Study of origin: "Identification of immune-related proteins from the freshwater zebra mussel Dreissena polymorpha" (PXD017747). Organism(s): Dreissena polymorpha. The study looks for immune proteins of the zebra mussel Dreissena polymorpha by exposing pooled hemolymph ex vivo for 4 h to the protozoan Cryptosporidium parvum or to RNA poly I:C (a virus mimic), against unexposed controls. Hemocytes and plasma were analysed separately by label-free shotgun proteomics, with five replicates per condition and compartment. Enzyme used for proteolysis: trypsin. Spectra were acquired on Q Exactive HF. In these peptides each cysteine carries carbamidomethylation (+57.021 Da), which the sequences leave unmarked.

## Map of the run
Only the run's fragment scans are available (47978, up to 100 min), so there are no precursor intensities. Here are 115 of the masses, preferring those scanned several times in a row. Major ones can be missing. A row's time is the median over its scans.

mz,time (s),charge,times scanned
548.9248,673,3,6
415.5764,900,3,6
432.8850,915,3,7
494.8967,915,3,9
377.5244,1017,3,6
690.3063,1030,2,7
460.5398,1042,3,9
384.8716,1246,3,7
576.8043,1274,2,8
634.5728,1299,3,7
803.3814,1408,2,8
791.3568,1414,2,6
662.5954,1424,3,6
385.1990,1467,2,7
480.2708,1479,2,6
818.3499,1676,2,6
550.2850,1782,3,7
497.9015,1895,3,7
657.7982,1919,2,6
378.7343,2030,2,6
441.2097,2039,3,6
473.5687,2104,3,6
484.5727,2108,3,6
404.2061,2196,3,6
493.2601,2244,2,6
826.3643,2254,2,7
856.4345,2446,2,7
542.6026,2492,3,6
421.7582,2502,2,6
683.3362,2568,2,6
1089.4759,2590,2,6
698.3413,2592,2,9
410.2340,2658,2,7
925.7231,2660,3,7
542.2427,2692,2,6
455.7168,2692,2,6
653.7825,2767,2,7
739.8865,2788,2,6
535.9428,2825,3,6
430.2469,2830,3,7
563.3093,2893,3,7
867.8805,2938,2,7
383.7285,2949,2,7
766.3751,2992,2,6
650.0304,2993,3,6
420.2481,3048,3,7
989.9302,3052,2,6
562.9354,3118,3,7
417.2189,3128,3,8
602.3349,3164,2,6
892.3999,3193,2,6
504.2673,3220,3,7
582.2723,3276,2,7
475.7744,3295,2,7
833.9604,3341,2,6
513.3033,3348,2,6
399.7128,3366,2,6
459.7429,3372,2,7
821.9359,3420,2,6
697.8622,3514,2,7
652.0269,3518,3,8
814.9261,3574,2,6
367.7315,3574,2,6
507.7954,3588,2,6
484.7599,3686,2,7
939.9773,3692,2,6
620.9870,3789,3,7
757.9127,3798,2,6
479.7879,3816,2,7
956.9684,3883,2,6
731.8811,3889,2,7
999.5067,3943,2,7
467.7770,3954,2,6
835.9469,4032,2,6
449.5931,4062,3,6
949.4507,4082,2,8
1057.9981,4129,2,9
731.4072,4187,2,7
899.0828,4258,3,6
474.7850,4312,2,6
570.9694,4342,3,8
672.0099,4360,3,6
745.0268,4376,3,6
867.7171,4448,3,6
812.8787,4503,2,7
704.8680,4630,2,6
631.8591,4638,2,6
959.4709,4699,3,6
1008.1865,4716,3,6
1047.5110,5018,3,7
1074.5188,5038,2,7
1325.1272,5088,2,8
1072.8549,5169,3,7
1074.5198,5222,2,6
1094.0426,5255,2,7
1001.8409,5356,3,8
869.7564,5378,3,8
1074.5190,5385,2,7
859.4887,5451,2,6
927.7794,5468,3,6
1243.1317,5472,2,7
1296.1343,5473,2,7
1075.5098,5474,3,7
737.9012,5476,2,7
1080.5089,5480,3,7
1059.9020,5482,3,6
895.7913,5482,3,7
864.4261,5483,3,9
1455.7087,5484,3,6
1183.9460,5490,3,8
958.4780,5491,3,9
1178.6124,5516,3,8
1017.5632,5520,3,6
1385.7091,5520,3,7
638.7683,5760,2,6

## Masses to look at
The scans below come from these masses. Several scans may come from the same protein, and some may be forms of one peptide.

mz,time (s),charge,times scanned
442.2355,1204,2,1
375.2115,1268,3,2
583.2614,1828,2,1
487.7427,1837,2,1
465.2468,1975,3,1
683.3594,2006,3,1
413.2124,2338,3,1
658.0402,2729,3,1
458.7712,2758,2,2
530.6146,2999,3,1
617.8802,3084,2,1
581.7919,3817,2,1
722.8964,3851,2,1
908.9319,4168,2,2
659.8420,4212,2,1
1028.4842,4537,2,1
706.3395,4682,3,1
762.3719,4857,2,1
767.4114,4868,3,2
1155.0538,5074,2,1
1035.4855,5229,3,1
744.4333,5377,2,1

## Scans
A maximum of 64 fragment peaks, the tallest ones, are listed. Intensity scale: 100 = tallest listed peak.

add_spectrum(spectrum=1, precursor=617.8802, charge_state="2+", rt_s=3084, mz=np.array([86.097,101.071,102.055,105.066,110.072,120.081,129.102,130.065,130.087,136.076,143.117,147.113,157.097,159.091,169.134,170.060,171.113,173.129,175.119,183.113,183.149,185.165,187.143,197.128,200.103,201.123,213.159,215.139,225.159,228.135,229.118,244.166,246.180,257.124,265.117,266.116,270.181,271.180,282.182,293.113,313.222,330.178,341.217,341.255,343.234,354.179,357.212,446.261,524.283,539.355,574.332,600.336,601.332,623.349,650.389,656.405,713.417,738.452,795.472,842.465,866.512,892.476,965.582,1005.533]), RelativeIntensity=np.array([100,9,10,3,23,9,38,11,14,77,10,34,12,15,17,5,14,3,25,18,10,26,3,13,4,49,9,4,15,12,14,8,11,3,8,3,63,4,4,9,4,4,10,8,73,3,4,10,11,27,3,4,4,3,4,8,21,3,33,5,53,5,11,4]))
Assignments:
ion	m/z
y1	147.113
y2	246.180
y3	343.234
y5	539.355
y7	738.452
y8	795.472
y9	866.512
y10	965.582
b2	157.097
b3	270.181
y1-NH3	130.087
y6-NH3	650.389
a2	129.102
int(GL-CO)	143.117
int(PV-CO)	169.134
int(GL)	171.113
int(LV-CO)	185.165
int(PV)	197.128
int(AQ)	200.103
int(LV)	213.159
int(VAG)	228.135
int(GAQ)	257.124
int(GLVA)	341.217
int(GAQP)	354.179
immonium L/I	86.097
immonium Q	101.071
Assignment: VGLVAGAQPVPVK
Conf.: 0.99
Alternatives: none found
Protein: CD109 antigen (DPMN_116580, A0A9D4QU28)

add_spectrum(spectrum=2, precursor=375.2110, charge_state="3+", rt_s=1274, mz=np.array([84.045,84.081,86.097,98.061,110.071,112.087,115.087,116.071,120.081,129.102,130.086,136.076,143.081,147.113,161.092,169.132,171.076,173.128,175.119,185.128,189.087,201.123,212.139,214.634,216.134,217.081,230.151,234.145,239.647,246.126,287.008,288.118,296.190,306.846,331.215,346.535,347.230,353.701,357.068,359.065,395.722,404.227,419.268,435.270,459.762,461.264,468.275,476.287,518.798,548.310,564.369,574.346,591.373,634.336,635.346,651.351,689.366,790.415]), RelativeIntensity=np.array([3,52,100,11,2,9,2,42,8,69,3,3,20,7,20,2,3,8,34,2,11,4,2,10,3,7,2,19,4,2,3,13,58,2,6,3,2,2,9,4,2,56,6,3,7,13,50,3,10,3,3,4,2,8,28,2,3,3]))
Assignments:
ion	m/z
y1	175.119
y3++	239.647
y4	591.373
y4++	296.190
y5++	353.701
y6++	404.227
y7++	468.275
y8++	518.798
b2	189.087
y3-NH3	461.264
y4-NH3	574.346
y5-NH3	689.366
y6-NH3	790.415
y7-NH3++	459.762
b2-H2O	171.076
a2	161.092
int(TK-H2O)	212.139
int(TD)	217.081
int(TK)	230.151
immonium K-NH3	84.081
immonium L/I	86.097
immonium R-NH3	112.087
immonium F	120.081
Assignment: STKTDIFRR
Conf.: 0.99
Alternatives: none found
Protein: NTR domain-containing protein (DPMN_128611, A0A9D4JWL6)

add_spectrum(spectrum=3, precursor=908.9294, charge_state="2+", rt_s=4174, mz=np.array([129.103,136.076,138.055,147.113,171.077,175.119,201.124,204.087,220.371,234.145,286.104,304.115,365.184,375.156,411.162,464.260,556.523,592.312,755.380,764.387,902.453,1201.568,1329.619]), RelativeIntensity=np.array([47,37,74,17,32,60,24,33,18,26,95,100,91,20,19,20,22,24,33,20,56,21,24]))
Assignments:
ion	m/z
y1	147.113
y2	234.145
y3	365.184
y4	464.260
y5	592.312
y6	755.380
y7	902.453
y10	1201.568
y11	1329.619
b3	304.115
y1-H2O	129.103
b2-H2O	171.077
b3-H2O	286.104
immonium Y	136.076
Assignment: STDLAQNNAFYQVMSK
Conf.: 0.99
Alternatives: none found
Protein: CD109 antigen (DPMN_116580, A0A9D4QU28)

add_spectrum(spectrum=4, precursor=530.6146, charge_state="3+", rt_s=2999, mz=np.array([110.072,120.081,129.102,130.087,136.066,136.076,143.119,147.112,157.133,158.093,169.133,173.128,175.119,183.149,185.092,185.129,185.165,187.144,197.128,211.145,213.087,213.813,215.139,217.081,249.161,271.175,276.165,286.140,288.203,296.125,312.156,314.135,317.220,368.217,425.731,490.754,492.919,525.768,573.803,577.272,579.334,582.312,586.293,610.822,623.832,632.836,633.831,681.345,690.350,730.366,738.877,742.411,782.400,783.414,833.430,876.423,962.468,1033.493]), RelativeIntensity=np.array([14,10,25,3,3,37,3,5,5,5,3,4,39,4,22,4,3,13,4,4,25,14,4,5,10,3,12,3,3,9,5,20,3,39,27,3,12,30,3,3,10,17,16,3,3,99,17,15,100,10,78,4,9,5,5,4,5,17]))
Assignments:
ion	m/z
y1	175.119
y2	288.203
y5++	368.217
y6++	425.731
y8++	525.768
y9++	582.312
y10++	632.836
y11++	690.350
y12++	738.877
y12+++	492.919
b2	211.145
y1-NH3	158.093
y2-NH3	271.175
y6-NH3	833.430
y7-NH3	962.468
y9-NH3++	573.803
y10-H2O++	623.832
y11-H2O++	681.345
y12-NH3++	730.366
a2	183.149
int(LA-CO)	157.133
int(PD-CO)	185.092
int(LA)	185.129
int(TL-CO)	187.144
int(TL-H2O)	197.128
int(PD)	213.087
int(TL)	215.139
int(DT)	217.081
int(PDT-H2O)	296.125
int(PDT)	314.135
immonium Y	136.076
Assignment: IPDTLAEDRYQLR
Conf.: 0.99
Alternatives: none found
Protein: CD109 antigen (DPMN_116580, A0A9D4QU28)

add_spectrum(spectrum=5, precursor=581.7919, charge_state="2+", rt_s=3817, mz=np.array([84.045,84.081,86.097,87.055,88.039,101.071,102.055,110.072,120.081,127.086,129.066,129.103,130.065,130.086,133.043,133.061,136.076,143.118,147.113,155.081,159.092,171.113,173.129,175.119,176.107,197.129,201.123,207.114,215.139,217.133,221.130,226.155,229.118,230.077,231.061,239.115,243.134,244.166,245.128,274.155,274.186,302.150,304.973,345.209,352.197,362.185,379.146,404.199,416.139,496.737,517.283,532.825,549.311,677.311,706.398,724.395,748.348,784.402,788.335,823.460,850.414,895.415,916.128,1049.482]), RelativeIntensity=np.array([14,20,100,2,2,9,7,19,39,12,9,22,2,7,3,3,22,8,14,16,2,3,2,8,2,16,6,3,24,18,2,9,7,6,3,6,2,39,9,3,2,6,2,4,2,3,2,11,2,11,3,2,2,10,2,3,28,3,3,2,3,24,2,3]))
Assignments:
ion	m/z
y1	147.113
y2	244.166
y3	404.199
y4	517.283
y5	677.311
y6	748.348
y7	895.415
y8++	496.737
y9	1049.482
b2	171.113
y1-H2O	129.103
y1-NH3	130.086
y2-H2O	226.155
a2	143.118
int(GP-CO)	127.086
int(GP)	155.081
int(PF-CO)	217.133
int(PF)	245.128
int(GPF)	302.150
int(FAC)	379.146
immonium K-NH3	84.081
immonium L/I	86.097
immonium F	120.081
immonium C(cam)	133.043
Assignment: IGPFACLCPK
Conf.: 0.99
Alternatives: none found
Protein: Delta-like protein (DPMN_004270, A0A9D4MQ15)

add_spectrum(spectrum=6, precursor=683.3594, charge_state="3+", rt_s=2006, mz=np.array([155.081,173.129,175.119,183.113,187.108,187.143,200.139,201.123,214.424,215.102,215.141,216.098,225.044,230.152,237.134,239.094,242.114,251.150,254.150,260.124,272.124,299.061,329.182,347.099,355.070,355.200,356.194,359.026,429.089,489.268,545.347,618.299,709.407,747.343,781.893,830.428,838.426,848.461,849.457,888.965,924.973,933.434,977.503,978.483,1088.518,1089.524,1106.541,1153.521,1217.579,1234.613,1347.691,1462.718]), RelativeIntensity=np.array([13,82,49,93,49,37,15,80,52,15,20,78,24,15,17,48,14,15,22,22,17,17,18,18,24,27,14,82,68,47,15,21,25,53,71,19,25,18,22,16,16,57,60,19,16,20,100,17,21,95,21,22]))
Assignments:
ion	m/z
y4	545.347
y7	848.461
y8	977.503
y9	1106.541
y10	1234.613
y11	1347.691
y13++	781.893
y14++	838.426
y15++	888.965
b2	201.123
y5-NH3++	329.182
y9-H2O	1088.518
y9-NH3	1089.524
y10-NH3	1217.579
b2-H2O	183.113
b3-H2O	254.150
b4-H2O	355.200
a2	173.129
int(TI-CO)	187.143
int(TI)	215.141
int(TN)	216.098
int(SAT-H2O)	242.114
int(SAT)	260.124
int(NIQ)	356.194
Assignment: LSATITNIQEESSENKRK
Conf.: 0.75
Alternatives: none found

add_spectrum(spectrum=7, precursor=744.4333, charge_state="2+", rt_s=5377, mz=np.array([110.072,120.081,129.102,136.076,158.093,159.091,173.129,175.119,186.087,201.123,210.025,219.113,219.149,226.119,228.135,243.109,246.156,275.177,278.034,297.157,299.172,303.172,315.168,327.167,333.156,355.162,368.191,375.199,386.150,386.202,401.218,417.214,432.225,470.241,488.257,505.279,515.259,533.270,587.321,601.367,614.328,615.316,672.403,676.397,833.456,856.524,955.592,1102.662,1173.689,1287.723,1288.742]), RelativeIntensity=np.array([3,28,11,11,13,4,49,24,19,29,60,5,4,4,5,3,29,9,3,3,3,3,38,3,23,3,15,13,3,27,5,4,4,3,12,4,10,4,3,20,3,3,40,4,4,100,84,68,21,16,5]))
Assignments:
ion	m/z
y1	175.119
y2	246.156
y3	375.199
y5	601.367
y6	672.403
y8	856.524
y9	955.592
y10	1102.662
y11	1173.689
b2	201.123
b3	315.168
b4	386.202
b5	533.270
y1-NH3	158.093
b3-H2O	297.157
b4-H2O	368.191
b5-H2O	515.259
b6-H2O	614.328
b6-NH3	615.316
a2	173.129
a5	505.279
int(NA)	186.087
int(AF)	219.113
int(LN)	228.135
int(LNA)	299.172
int(NAF)	333.156
int(NAFV)	432.225
immonium F	120.081
Assignment: SLNAFVLAALLEAR
Conf.: 0.99
Alternatives: none found
Protein: CD109 antigen (DPMN_116580, A0A9D4QU28)

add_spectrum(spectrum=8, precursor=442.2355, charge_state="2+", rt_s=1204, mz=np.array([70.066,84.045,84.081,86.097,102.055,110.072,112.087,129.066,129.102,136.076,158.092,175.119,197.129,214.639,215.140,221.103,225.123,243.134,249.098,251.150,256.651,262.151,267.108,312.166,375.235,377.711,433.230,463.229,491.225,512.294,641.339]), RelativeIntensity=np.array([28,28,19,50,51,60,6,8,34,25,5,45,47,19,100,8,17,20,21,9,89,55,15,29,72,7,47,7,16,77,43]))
Assignments:
ion	m/z
y1	175.119
y2	262.151
y3	375.235
y4	512.294
y4++	256.651
y5	641.339
y6++	377.711
b2	243.134
y1-NH3	158.092
y5-H2O++	312.166
b2-H2O	225.123
b4-H2O	491.225
a1	102.055
a2	215.140
precursor-H2O++	433.230
int(EH-H2O)	249.098
int(HL)	251.150
int(EH)	267.108
immonium E-H2O	84.045
immonium L/I	86.097
immonium H	110.072
immonium R-NH3	112.087
Assignment: ELEHLSR
Conf.: 0.99
Alternatives: none found
Protein: NTR domain-containing protein (DPMN_128611, A0A9D4JWL6)

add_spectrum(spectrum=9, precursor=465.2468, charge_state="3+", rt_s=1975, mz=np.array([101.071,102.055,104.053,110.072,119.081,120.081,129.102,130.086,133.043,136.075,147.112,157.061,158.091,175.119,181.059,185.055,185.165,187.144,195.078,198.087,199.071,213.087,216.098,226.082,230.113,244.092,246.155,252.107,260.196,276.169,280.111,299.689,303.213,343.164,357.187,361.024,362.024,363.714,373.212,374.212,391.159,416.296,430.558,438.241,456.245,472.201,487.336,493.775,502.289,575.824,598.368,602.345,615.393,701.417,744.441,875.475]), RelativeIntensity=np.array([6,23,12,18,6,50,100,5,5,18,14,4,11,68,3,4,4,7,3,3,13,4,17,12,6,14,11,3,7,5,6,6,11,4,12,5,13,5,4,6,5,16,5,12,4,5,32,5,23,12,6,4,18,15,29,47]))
Assignments:
ion	m/z
y1	175.119
y2	303.213
y3	416.296
y4	487.336
y5	615.393
y6	744.441
y7	875.475
y7++	438.241
y8++	502.289
y9++	575.824
b2	244.092
b3	391.159
y1-NH3	158.091
y5-NH3	598.368
y5-NH3++	299.689
y6-H2O++	363.714
y8-NH3++	493.775
b2-H2O	226.082
a2	216.098
int(FK)	276.169
immonium Q	101.071
immonium E	102.055
immonium M	104.053
immonium F	120.081
Assignment: NEFKMEQALKR
Conf.: 0.99
Alternatives: none found
Protein: Uncharacterized protein (DPMN_096588, A0A9D4LA09)

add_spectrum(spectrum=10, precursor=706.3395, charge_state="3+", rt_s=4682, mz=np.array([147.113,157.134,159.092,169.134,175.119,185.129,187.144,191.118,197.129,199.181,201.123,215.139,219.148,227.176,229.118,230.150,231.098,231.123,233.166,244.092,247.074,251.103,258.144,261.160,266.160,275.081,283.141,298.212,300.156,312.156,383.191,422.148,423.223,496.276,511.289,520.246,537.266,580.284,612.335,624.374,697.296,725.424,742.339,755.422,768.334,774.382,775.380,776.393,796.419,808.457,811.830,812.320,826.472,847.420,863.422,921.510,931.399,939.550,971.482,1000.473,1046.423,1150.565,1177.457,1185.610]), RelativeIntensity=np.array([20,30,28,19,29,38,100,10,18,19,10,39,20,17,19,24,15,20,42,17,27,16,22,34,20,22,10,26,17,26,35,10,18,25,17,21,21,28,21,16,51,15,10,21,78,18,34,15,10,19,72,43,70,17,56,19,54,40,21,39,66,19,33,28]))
Assignments:
ion	m/z
y1	147.113
y3	423.223
y4	537.266
y5	697.296
y6	768.334
y7	931.399
y8	1046.423
y9	1177.457
b2	215.139
b7	755.422
b8	826.472
b9	939.550
b11	1185.610
y2-H2O	258.144
b2-H2O	197.129
b8-H2O	808.457
a2	187.144
int(DAL)	300.156
int(PVD)	312.156
int(PVDA)	383.191
int(CNF)	422.148
int(PVDAL)	496.276
Assignment: TLTKPVDALMDYACNFEK at M+1
Conf.: 0.99
Alternatives: none found
Protein: NTR domain-containing protein (DPMN_128611, A0A9D4JWL6)

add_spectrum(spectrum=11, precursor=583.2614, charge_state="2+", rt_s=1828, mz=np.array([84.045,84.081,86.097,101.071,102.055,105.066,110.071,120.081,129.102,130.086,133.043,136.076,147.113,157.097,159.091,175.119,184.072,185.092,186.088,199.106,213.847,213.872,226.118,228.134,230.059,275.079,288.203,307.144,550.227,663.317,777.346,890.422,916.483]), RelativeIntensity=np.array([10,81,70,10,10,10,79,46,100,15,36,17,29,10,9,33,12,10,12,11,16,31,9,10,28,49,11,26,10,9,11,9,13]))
Assignments:
ion	m/z
y1	147.113
y2	307.144
y4	550.227
y5	663.317
y6	777.346
y7	890.422
b2	275.079
y1-H2O	129.102
y1-NH3	130.086
a1	133.043
immonium E-H2O	84.045
immonium K-NH3	84.081
immonium L/I	86.097
immonium E	102.055
Assignment: CNININECK at M+1
Conf.: 0.99
Alternatives: none found
Protein: Delta-like protein (DPMN_004270, A0A9D4MQ15)

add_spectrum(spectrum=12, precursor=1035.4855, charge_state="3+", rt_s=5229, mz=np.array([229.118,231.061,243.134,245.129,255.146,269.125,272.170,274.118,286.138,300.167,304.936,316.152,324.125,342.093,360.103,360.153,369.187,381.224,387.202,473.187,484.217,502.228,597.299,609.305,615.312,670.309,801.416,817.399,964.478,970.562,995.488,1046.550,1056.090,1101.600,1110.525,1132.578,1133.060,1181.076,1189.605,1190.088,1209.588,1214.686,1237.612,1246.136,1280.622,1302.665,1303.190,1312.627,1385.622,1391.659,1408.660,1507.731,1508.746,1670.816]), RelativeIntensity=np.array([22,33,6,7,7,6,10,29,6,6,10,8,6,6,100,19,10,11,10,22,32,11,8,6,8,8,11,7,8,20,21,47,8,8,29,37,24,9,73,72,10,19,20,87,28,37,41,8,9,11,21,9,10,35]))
Assignments:
ion	m/z
y3	381.224
y5	609.305
y9	995.488
y10	1110.525
y11	1209.588
y12	1280.622
y13	1408.660
y14	1507.731
y15	1670.816
b2	231.061
b3	360.103
b4	473.187
y13-NH3	1391.659
b3-H2O	342.093
int(AVD)	286.138
int(DIS)	316.152
int(PFD)	360.153
y14 isotope	1508.746
Assignment: DDEICPFDISQIYVQAVDSDIANNPHK at M+1
Conf.: 0.90
Alternatives: none found
Protein: NTR domain-containing protein (DPMN_128611, A0A9D4JWL6)

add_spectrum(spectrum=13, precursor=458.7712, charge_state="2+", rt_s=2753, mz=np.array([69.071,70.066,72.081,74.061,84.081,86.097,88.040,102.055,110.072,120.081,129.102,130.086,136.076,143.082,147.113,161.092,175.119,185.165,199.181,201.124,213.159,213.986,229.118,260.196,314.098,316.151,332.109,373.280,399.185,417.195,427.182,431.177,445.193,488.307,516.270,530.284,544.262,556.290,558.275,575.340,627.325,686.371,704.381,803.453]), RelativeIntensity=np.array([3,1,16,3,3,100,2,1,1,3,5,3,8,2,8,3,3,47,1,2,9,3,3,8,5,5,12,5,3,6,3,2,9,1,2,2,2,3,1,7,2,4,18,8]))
Assignments:
ion	m/z
y1	147.113
y2	260.196
y3	373.280
y4	488.307
y5	575.340
y6	704.381
y7	803.453
b2	213.159
b5	544.262
y1-H2O	129.102
y1-NH3	130.086
y6-H2O	686.371
a2	185.165
a5	516.270
int(VE-CO)	201.124
int(VE)	229.118
int(ESD-H2O)	314.098
int(VES)	316.151
int(ESD)	332.109
int(VESD)	431.177
int(ESDL)	445.193
immonium V	72.081
immonium K-NH3	84.081
immonium L/I	86.097
immonium D	88.040
immonium E	102.055
Assignment: IVESDLIK
Conf.: 0.99
Alternatives: none found
Protein: NTR domain-containing protein (DPMN_128611, A0A9D4JWL6)

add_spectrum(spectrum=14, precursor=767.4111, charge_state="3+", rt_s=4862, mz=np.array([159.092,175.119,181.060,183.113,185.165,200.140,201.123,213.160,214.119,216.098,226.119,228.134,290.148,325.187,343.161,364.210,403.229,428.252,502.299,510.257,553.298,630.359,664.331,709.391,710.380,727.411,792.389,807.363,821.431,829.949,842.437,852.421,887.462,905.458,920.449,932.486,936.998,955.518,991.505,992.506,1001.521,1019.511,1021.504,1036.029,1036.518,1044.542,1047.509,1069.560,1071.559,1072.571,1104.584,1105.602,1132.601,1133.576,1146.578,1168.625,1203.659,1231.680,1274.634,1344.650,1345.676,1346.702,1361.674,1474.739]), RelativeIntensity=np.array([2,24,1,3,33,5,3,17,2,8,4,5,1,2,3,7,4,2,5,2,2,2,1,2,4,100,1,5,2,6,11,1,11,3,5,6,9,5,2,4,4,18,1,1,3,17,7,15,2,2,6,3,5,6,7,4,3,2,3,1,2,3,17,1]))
Assignments: none
Assignment: not identified

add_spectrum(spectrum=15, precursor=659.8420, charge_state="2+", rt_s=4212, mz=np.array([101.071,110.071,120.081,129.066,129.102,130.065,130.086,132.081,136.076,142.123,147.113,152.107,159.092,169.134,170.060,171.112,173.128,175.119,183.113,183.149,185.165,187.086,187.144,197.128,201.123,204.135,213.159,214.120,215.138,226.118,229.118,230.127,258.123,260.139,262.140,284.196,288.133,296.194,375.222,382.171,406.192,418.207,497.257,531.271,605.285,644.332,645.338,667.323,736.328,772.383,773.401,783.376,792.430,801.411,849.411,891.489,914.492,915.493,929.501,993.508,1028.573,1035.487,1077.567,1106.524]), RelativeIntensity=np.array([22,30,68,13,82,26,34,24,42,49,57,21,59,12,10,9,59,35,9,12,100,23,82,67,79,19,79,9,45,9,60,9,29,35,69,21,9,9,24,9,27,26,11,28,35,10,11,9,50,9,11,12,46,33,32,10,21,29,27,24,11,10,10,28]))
Assignments:
ion	m/z
y1	147.113
y2	204.135
y4	406.192
y6	605.285
y7	736.328
y8	849.411
y9	1035.487
y10	1106.524
b2	213.159
b3	284.196
y1-H2O	129.102
y1-NH3	130.086
a2	185.165
immonium Q	101.071
immonium W	159.092
Assignment: IVAWLMAQSDGK
Conf.: 0.99
Alternatives: none found
Protein: NTR domain-containing protein (DPMN_128611, A0A9D4JWL6)

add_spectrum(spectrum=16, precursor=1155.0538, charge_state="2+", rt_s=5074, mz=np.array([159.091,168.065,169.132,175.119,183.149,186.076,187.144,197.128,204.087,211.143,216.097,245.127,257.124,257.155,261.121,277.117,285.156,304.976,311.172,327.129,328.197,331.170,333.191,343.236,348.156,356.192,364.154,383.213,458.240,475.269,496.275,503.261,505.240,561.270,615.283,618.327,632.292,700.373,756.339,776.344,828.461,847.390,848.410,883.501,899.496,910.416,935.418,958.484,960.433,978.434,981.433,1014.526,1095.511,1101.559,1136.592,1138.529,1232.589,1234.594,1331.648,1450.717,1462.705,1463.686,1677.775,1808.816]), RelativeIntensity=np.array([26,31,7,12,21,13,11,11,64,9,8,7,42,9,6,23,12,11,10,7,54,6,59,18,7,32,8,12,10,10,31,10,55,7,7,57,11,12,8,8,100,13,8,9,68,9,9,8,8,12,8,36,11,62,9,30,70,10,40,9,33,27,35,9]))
Assignments:
ion	m/z
y2	333.191
y4	505.240
y5	618.327
y7	828.461
y8	899.496
y9	1014.526
y10	1101.559
y11	1232.589
y12	1331.648
y13	1462.705
y15	1677.775
b4	257.124
b5	356.192
b6	503.261
b9	847.390
b10	978.434
b10-H2O	960.433
a5	328.197
int(PI-CO)	183.149
int(PI)	211.143
int(SQ)	216.097
int(FE)	277.117
int(AGGV)	285.156
int(PILGD)	496.275
immonium W	159.091
Assignment: AAGGVFESQMVMSDAPILGDWK
Conf.: 0.99
Alternatives: none found
Protein: CD109 antigen (DPMN_116580, A0A9D4QU28)

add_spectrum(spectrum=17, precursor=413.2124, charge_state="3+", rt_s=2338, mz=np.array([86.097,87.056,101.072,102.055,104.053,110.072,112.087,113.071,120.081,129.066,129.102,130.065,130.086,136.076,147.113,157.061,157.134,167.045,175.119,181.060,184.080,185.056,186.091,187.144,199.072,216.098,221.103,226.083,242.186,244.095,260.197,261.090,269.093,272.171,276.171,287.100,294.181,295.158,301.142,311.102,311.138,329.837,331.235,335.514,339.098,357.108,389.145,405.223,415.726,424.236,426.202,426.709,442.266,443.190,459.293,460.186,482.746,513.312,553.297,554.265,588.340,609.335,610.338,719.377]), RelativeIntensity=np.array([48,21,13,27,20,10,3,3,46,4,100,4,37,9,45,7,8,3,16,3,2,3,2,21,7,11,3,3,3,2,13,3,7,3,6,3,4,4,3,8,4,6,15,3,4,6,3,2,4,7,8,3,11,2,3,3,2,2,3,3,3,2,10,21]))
Relative to scan 9, the neutral mass is about 156.10 Da lighter. The peaks in common include scan 9's b2. Shifted by that mass: scan 9's y2 to 147.113 (y1 here), y3 to 260.197 (y2 here), y4 to 331.235 (y3 here), y5 to 459.293 (y4 here), y6 to 588.340 (y5 here).
Assignments:
ion	m/z
y1	147.113
y2	260.197
y3	331.235
y4	459.293
y5	588.340
y6	719.377
y7++	424.236
b2	244.095
y1-H2O	129.102
y1-NH3	130.086
y2-H2O	242.186
y4-NH3	442.266
y7-NH3++	415.726
b2-H2O	226.083
a1	87.056
a2	216.098
int(ME)	261.090
int(FK)	276.171
int(MEQA)	460.186
immonium L/I	86.097
immonium Q	101.072
immonium E	102.055
immonium M	104.053
immonium F	120.081
Assignment: NEFKMEQALK
Conf.: 0.99
Alternatives: none found
Protein: Uncharacterized protein (DPMN_096588, A0A9D4LA09)

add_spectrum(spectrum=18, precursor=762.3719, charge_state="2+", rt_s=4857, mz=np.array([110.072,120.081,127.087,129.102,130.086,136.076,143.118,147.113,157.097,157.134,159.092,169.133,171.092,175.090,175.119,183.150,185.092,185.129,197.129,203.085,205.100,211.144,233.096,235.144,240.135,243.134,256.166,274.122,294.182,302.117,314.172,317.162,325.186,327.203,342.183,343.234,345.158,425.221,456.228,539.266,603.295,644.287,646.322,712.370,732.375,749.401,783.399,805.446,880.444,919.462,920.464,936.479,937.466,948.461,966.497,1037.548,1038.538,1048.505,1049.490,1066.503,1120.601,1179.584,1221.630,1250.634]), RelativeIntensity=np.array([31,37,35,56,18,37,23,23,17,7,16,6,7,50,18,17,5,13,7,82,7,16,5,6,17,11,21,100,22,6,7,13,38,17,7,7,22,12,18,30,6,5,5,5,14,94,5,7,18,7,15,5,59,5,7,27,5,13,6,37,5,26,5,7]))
Assignments:
ion	m/z
y1	147.113
y2	294.182
y3	425.221
y4	539.266
y6	749.401
y7	880.444
y8	937.466
y9	1066.503
y10	1179.584
y11	1250.634
b2	203.085
b3	274.122
b4	345.158
y1-H2O	129.102
y1-NH3	130.086
y6-NH3	732.375
y9-H2O	1048.505
y9-NH3	1049.490
a2	175.090
a4	317.162
int(AL-CO)	157.134
int(PI-CO)	183.150
int(AL)	185.129
int(PI)	211.144
int(LE)	243.134
int(AAL)	256.166
int(ALE)	314.172
int(PIN)	325.186
int(MPI)	342.183
int(MPIN)	456.228
int(PINMF)	603.295
immonium F	120.081
Assignment: AMAALEGMPINMFK
Conf.: 0.99
Alternatives: none found
Protein: NTR domain-containing protein (DPMN_128611, A0A9D4JWL6)

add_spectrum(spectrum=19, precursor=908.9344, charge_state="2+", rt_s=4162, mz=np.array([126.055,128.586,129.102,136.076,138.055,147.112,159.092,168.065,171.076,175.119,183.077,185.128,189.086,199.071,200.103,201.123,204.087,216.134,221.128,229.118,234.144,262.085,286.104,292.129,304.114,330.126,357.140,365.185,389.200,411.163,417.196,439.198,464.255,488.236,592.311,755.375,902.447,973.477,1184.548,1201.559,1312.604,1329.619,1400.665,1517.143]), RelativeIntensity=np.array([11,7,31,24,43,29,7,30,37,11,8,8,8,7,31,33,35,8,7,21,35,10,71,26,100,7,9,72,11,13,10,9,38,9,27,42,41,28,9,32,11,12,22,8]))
The same precursor as scan 3 and at about the same time. Recurring here: that scan's y2, y3, y4, y5, y6, y7, y10 and y11.
Assignments:
ion	m/z
y1	147.112
y2	234.144
y3	365.185
y4	464.255
y5	592.311
y6	755.375
y7	902.447
y8	973.477
y10	1201.559
y11	1329.619
y12	1400.665
b2	189.086
b3	304.114
b4	417.196
b5	488.236
y1-H2O	129.102
y2-H2O	216.134
y10-NH3	1184.548
y11-NH3	1312.604
b2-H2O	171.076
b3-H2O	286.104
a4	389.200
int(LA)	185.128
int(AQ)	200.103
int(DL-CO)	201.123
int(DL)	229.118
int(YQ)	292.129
int(FYQ)	439.198
immonium Y	136.076
Assignment: STDLAQNNAFYQVMSK
Conf.: 0.99
Alternatives: none found
Protein: CD109 antigen (DPMN_116580, A0A9D4QU28)

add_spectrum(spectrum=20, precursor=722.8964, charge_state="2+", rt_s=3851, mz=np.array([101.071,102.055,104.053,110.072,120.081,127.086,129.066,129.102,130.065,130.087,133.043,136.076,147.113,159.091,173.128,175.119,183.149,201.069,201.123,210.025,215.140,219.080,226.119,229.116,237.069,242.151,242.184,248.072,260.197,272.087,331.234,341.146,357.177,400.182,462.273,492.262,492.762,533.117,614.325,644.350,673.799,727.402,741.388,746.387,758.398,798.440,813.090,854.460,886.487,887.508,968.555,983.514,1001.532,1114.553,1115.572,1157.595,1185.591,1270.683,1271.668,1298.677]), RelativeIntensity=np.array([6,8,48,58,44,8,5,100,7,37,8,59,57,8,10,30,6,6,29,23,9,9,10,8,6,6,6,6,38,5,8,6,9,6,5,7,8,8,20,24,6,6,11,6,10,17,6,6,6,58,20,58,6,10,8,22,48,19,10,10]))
Assignments:
ion	m/z
y1	147.113
y2	260.197
y3	331.234
y4	462.273
b2	229.116
b6	741.388
b8	983.514
b8++	492.262
b9	1114.553
b10	1185.591
b11	1298.677
y1-H2O	129.102
y1-NH3	130.087
y2-H2O	242.184
a1	102.055
a2	201.123
a10	1157.595
a11	1270.683
immonium M	104.053
b8++ isotope	492.762
Assignment: EVNRELLEMALK
Conf.: 0.99
Alternatives: none found
Protein: NTR domain-containing protein (DPMN_128611, A0A9D4JWL6)

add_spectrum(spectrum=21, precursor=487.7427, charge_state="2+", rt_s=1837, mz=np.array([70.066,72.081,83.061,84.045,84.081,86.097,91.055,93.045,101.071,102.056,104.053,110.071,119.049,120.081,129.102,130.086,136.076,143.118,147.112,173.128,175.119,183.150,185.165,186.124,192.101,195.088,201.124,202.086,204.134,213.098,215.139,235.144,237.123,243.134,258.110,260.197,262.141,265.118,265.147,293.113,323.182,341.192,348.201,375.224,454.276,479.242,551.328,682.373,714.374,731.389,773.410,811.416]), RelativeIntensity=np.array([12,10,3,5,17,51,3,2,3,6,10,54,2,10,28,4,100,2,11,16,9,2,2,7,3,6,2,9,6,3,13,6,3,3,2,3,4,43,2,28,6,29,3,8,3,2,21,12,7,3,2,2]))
Assignments:
ion	m/z
y1	147.112
y2	204.134
y3	341.192
y4	454.276
y5	551.328
y6	682.373
y7	811.416
b2	293.113
y1-H2O	129.102
y1-NH3	130.086
y2-H2O	186.124
y3-H2O	323.182
a2	265.118
int(HG)	195.088
int(PIH)	348.201
int(MPIH)	479.242
immonium P	70.066
immonium E-H2O	84.045
immonium K-NH3	84.081
immonium L/I	86.097
immonium E	102.056
immonium M	104.053
immonium H	110.071
immonium Y	136.076
Assignment: YEMPIHGK
Conf.: 0.99
Alternatives: none found
Protein: NTR domain-containing protein (DPMN_128611, A0A9D4JWL6)

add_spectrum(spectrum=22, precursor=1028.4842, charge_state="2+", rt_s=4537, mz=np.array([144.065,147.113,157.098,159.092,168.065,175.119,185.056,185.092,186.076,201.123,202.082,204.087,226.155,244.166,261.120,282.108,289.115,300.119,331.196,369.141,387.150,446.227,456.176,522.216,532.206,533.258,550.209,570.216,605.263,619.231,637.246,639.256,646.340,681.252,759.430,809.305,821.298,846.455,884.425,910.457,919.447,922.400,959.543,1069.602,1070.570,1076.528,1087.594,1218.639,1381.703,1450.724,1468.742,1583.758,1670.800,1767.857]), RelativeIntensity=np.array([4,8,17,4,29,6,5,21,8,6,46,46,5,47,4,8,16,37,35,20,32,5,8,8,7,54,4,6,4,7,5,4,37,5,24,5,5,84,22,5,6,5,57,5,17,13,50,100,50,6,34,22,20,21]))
Assignments:
ion	m/z
y1	147.113
y2	244.166
y3	331.196
y4	446.227
y5	533.258
y6	646.340
y7	759.430
y8	846.455
y9	959.543
y10	1087.594
y11	1218.639
y12	1381.703
y13	1468.742
y14	1583.758
y15	1670.800
y16	1767.857
y16++	884.425
b2	202.082
b3	289.115
y2-H2O	226.155
y10-H2O	1069.602
y10-NH3	1070.570
y13-H2O	1450.724
b2-NH3	185.056
b4-NH3	369.141
b5-NH3	456.176
b6-H2O	570.216
b8-NH3	821.298
a3	261.120
int(SP-CO)	157.098
int(SP)	185.092
int(LS)	201.123
int(PSD-H2O)	282.108
int(PSD)	300.119
int(SPSD)	387.150
int(PSDSYM)	681.252
Assignment: SNSPSDSYMQLSLLSDSPK
Conf.: 0.99
Alternatives: none found
Protein: CD109 antigen (DPMN_116580, A0A9D4QU28)

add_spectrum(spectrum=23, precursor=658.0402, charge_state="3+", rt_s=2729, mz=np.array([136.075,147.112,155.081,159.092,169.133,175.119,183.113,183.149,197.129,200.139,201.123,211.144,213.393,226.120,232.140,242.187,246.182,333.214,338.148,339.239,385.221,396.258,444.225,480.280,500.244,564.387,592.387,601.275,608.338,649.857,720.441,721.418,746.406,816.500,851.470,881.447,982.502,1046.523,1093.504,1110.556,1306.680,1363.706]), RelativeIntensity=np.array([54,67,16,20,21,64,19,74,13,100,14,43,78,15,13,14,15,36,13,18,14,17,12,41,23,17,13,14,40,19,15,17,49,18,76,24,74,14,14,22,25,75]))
Assignments:
ion	m/z
y1	147.112
y2	246.182
y3	333.214
y4	480.280
y5	608.338
y6	721.418
y7	881.447
y8	982.502
y9	1110.556
y11	1306.680
y12	1363.706
y13++	746.406
y15++	851.470
b6-NH3	592.387
int(GP)	155.081
int(PV-CO)	169.133
int(PI-CO)	183.149
int(PV)	197.129
int(AK)	200.139
int(PI)	211.144
int(IK)	242.187
int(KPI)	339.239
int(PIKG)	396.258
Assignment: AAKPIKGPVQTCIQFSVK
Conf.: 0.99
Alternatives: none found
Protein: NTR domain-containing protein (DPMN_128611, A0A9D4JWL6)

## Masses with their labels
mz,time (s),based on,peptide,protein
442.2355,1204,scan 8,ELEHLSR,NTR domain-containing protein (A0A9D4JWL6)
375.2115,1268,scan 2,STKTDIFRR,NTR domain-containing protein (A0A9D4JWL6)
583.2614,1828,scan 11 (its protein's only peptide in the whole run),CNININECK at M+1,Delta-like protein (A0A9D4MQ15) (rests on one peptide)
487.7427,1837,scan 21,YEMPIHGK,NTR domain-containing protein (A0A9D4JWL6)
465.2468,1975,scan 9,NEFKMEQALKR,Uncharacterized protein (A0A9D4LA09)
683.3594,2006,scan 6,LSATITNIQEESSENKRK (uncertain),-
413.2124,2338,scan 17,NEFKMEQALK,Uncharacterized protein (A0A9D4LA09)
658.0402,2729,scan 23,AAKPIKGPVQTCIQFSVK,NTR domain-containing protein (A0A9D4JWL6)
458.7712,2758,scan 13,IVESDLIK,NTR domain-containing protein (A0A9D4JWL6)
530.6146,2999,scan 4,IPDTLAEDRYQLR,CD109 antigen (A0A9D4QU28)
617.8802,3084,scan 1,VGLVAGAQPVPVK,CD109 antigen (A0A9D4QU28)
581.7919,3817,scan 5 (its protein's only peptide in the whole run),IGPFACLCPK,Delta-like protein (A0A9D4MQ15) (rests on one peptide)
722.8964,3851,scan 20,EVNRELLEMALK,NTR domain-containing protein (A0A9D4JWL6)
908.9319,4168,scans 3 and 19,STDLAQNNAFYQVMSK,CD109 antigen (A0A9D4QU28)
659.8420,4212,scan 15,IVAWLMAQSDGK,NTR domain-containing protein (A0A9D4JWL6)
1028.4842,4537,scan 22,SNSPSDSYMQLSLLSDSPK,CD109 antigen (A0A9D4QU28)
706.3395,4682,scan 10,TLTKPVDALMDYACNFEK at M+1,NTR domain-containing protein (A0A9D4JWL6)
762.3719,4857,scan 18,AMAALEGMPINMFK,NTR domain-containing protein (A0A9D4JWL6)
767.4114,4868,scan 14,not assigned,-
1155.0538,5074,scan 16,AAGGVFESQMVMSDAPILGDWK,CD109 antigen (A0A9D4QU28)
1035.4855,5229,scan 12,DDEICPFDISQIYVQAVDSDIANNPHK at M+1,NTR domain-containing protein (A0A9D4JWL6)
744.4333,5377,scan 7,SLNAFVLAALLEAR,CD109 antigen (A0A9D4QU28)

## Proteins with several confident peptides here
- Scans 1, 3, 4, 7, 16, 19 and 22: 6 peptides of CD109 antigen (DPMN_116580, A0A9D4QU28). These scans cover residues 162-174, 255-276, 562-580, 591-606, 1176-1189 and 1494-1506 of its 1557 residues.
- Scans 2, 8, 10, 12, 13, 15, 18, 20, 21 and 23: 10 peptides of NTR domain-containing protein (DPMN_128611, A0A9D4JWL6). These scans cover residues 665-678, 696-711, 752-763, 854-880, 910-927, 953-960, 970-977, 1061-1072 and 1084-1101 of its 1228 residues.
- Scans 5 and 11: 2 peptides of Delta-like protein (DPMN_004270, A0A9D4MQ15). These scans cover residues 258-266 and 473-482 of its 2296 residues.
- Scans 9 and 17: 2 peptides of Uncharacterized protein (DPMN_096588, A0A9D4LA09). These scans cover residues 36-46 of its 128 residues.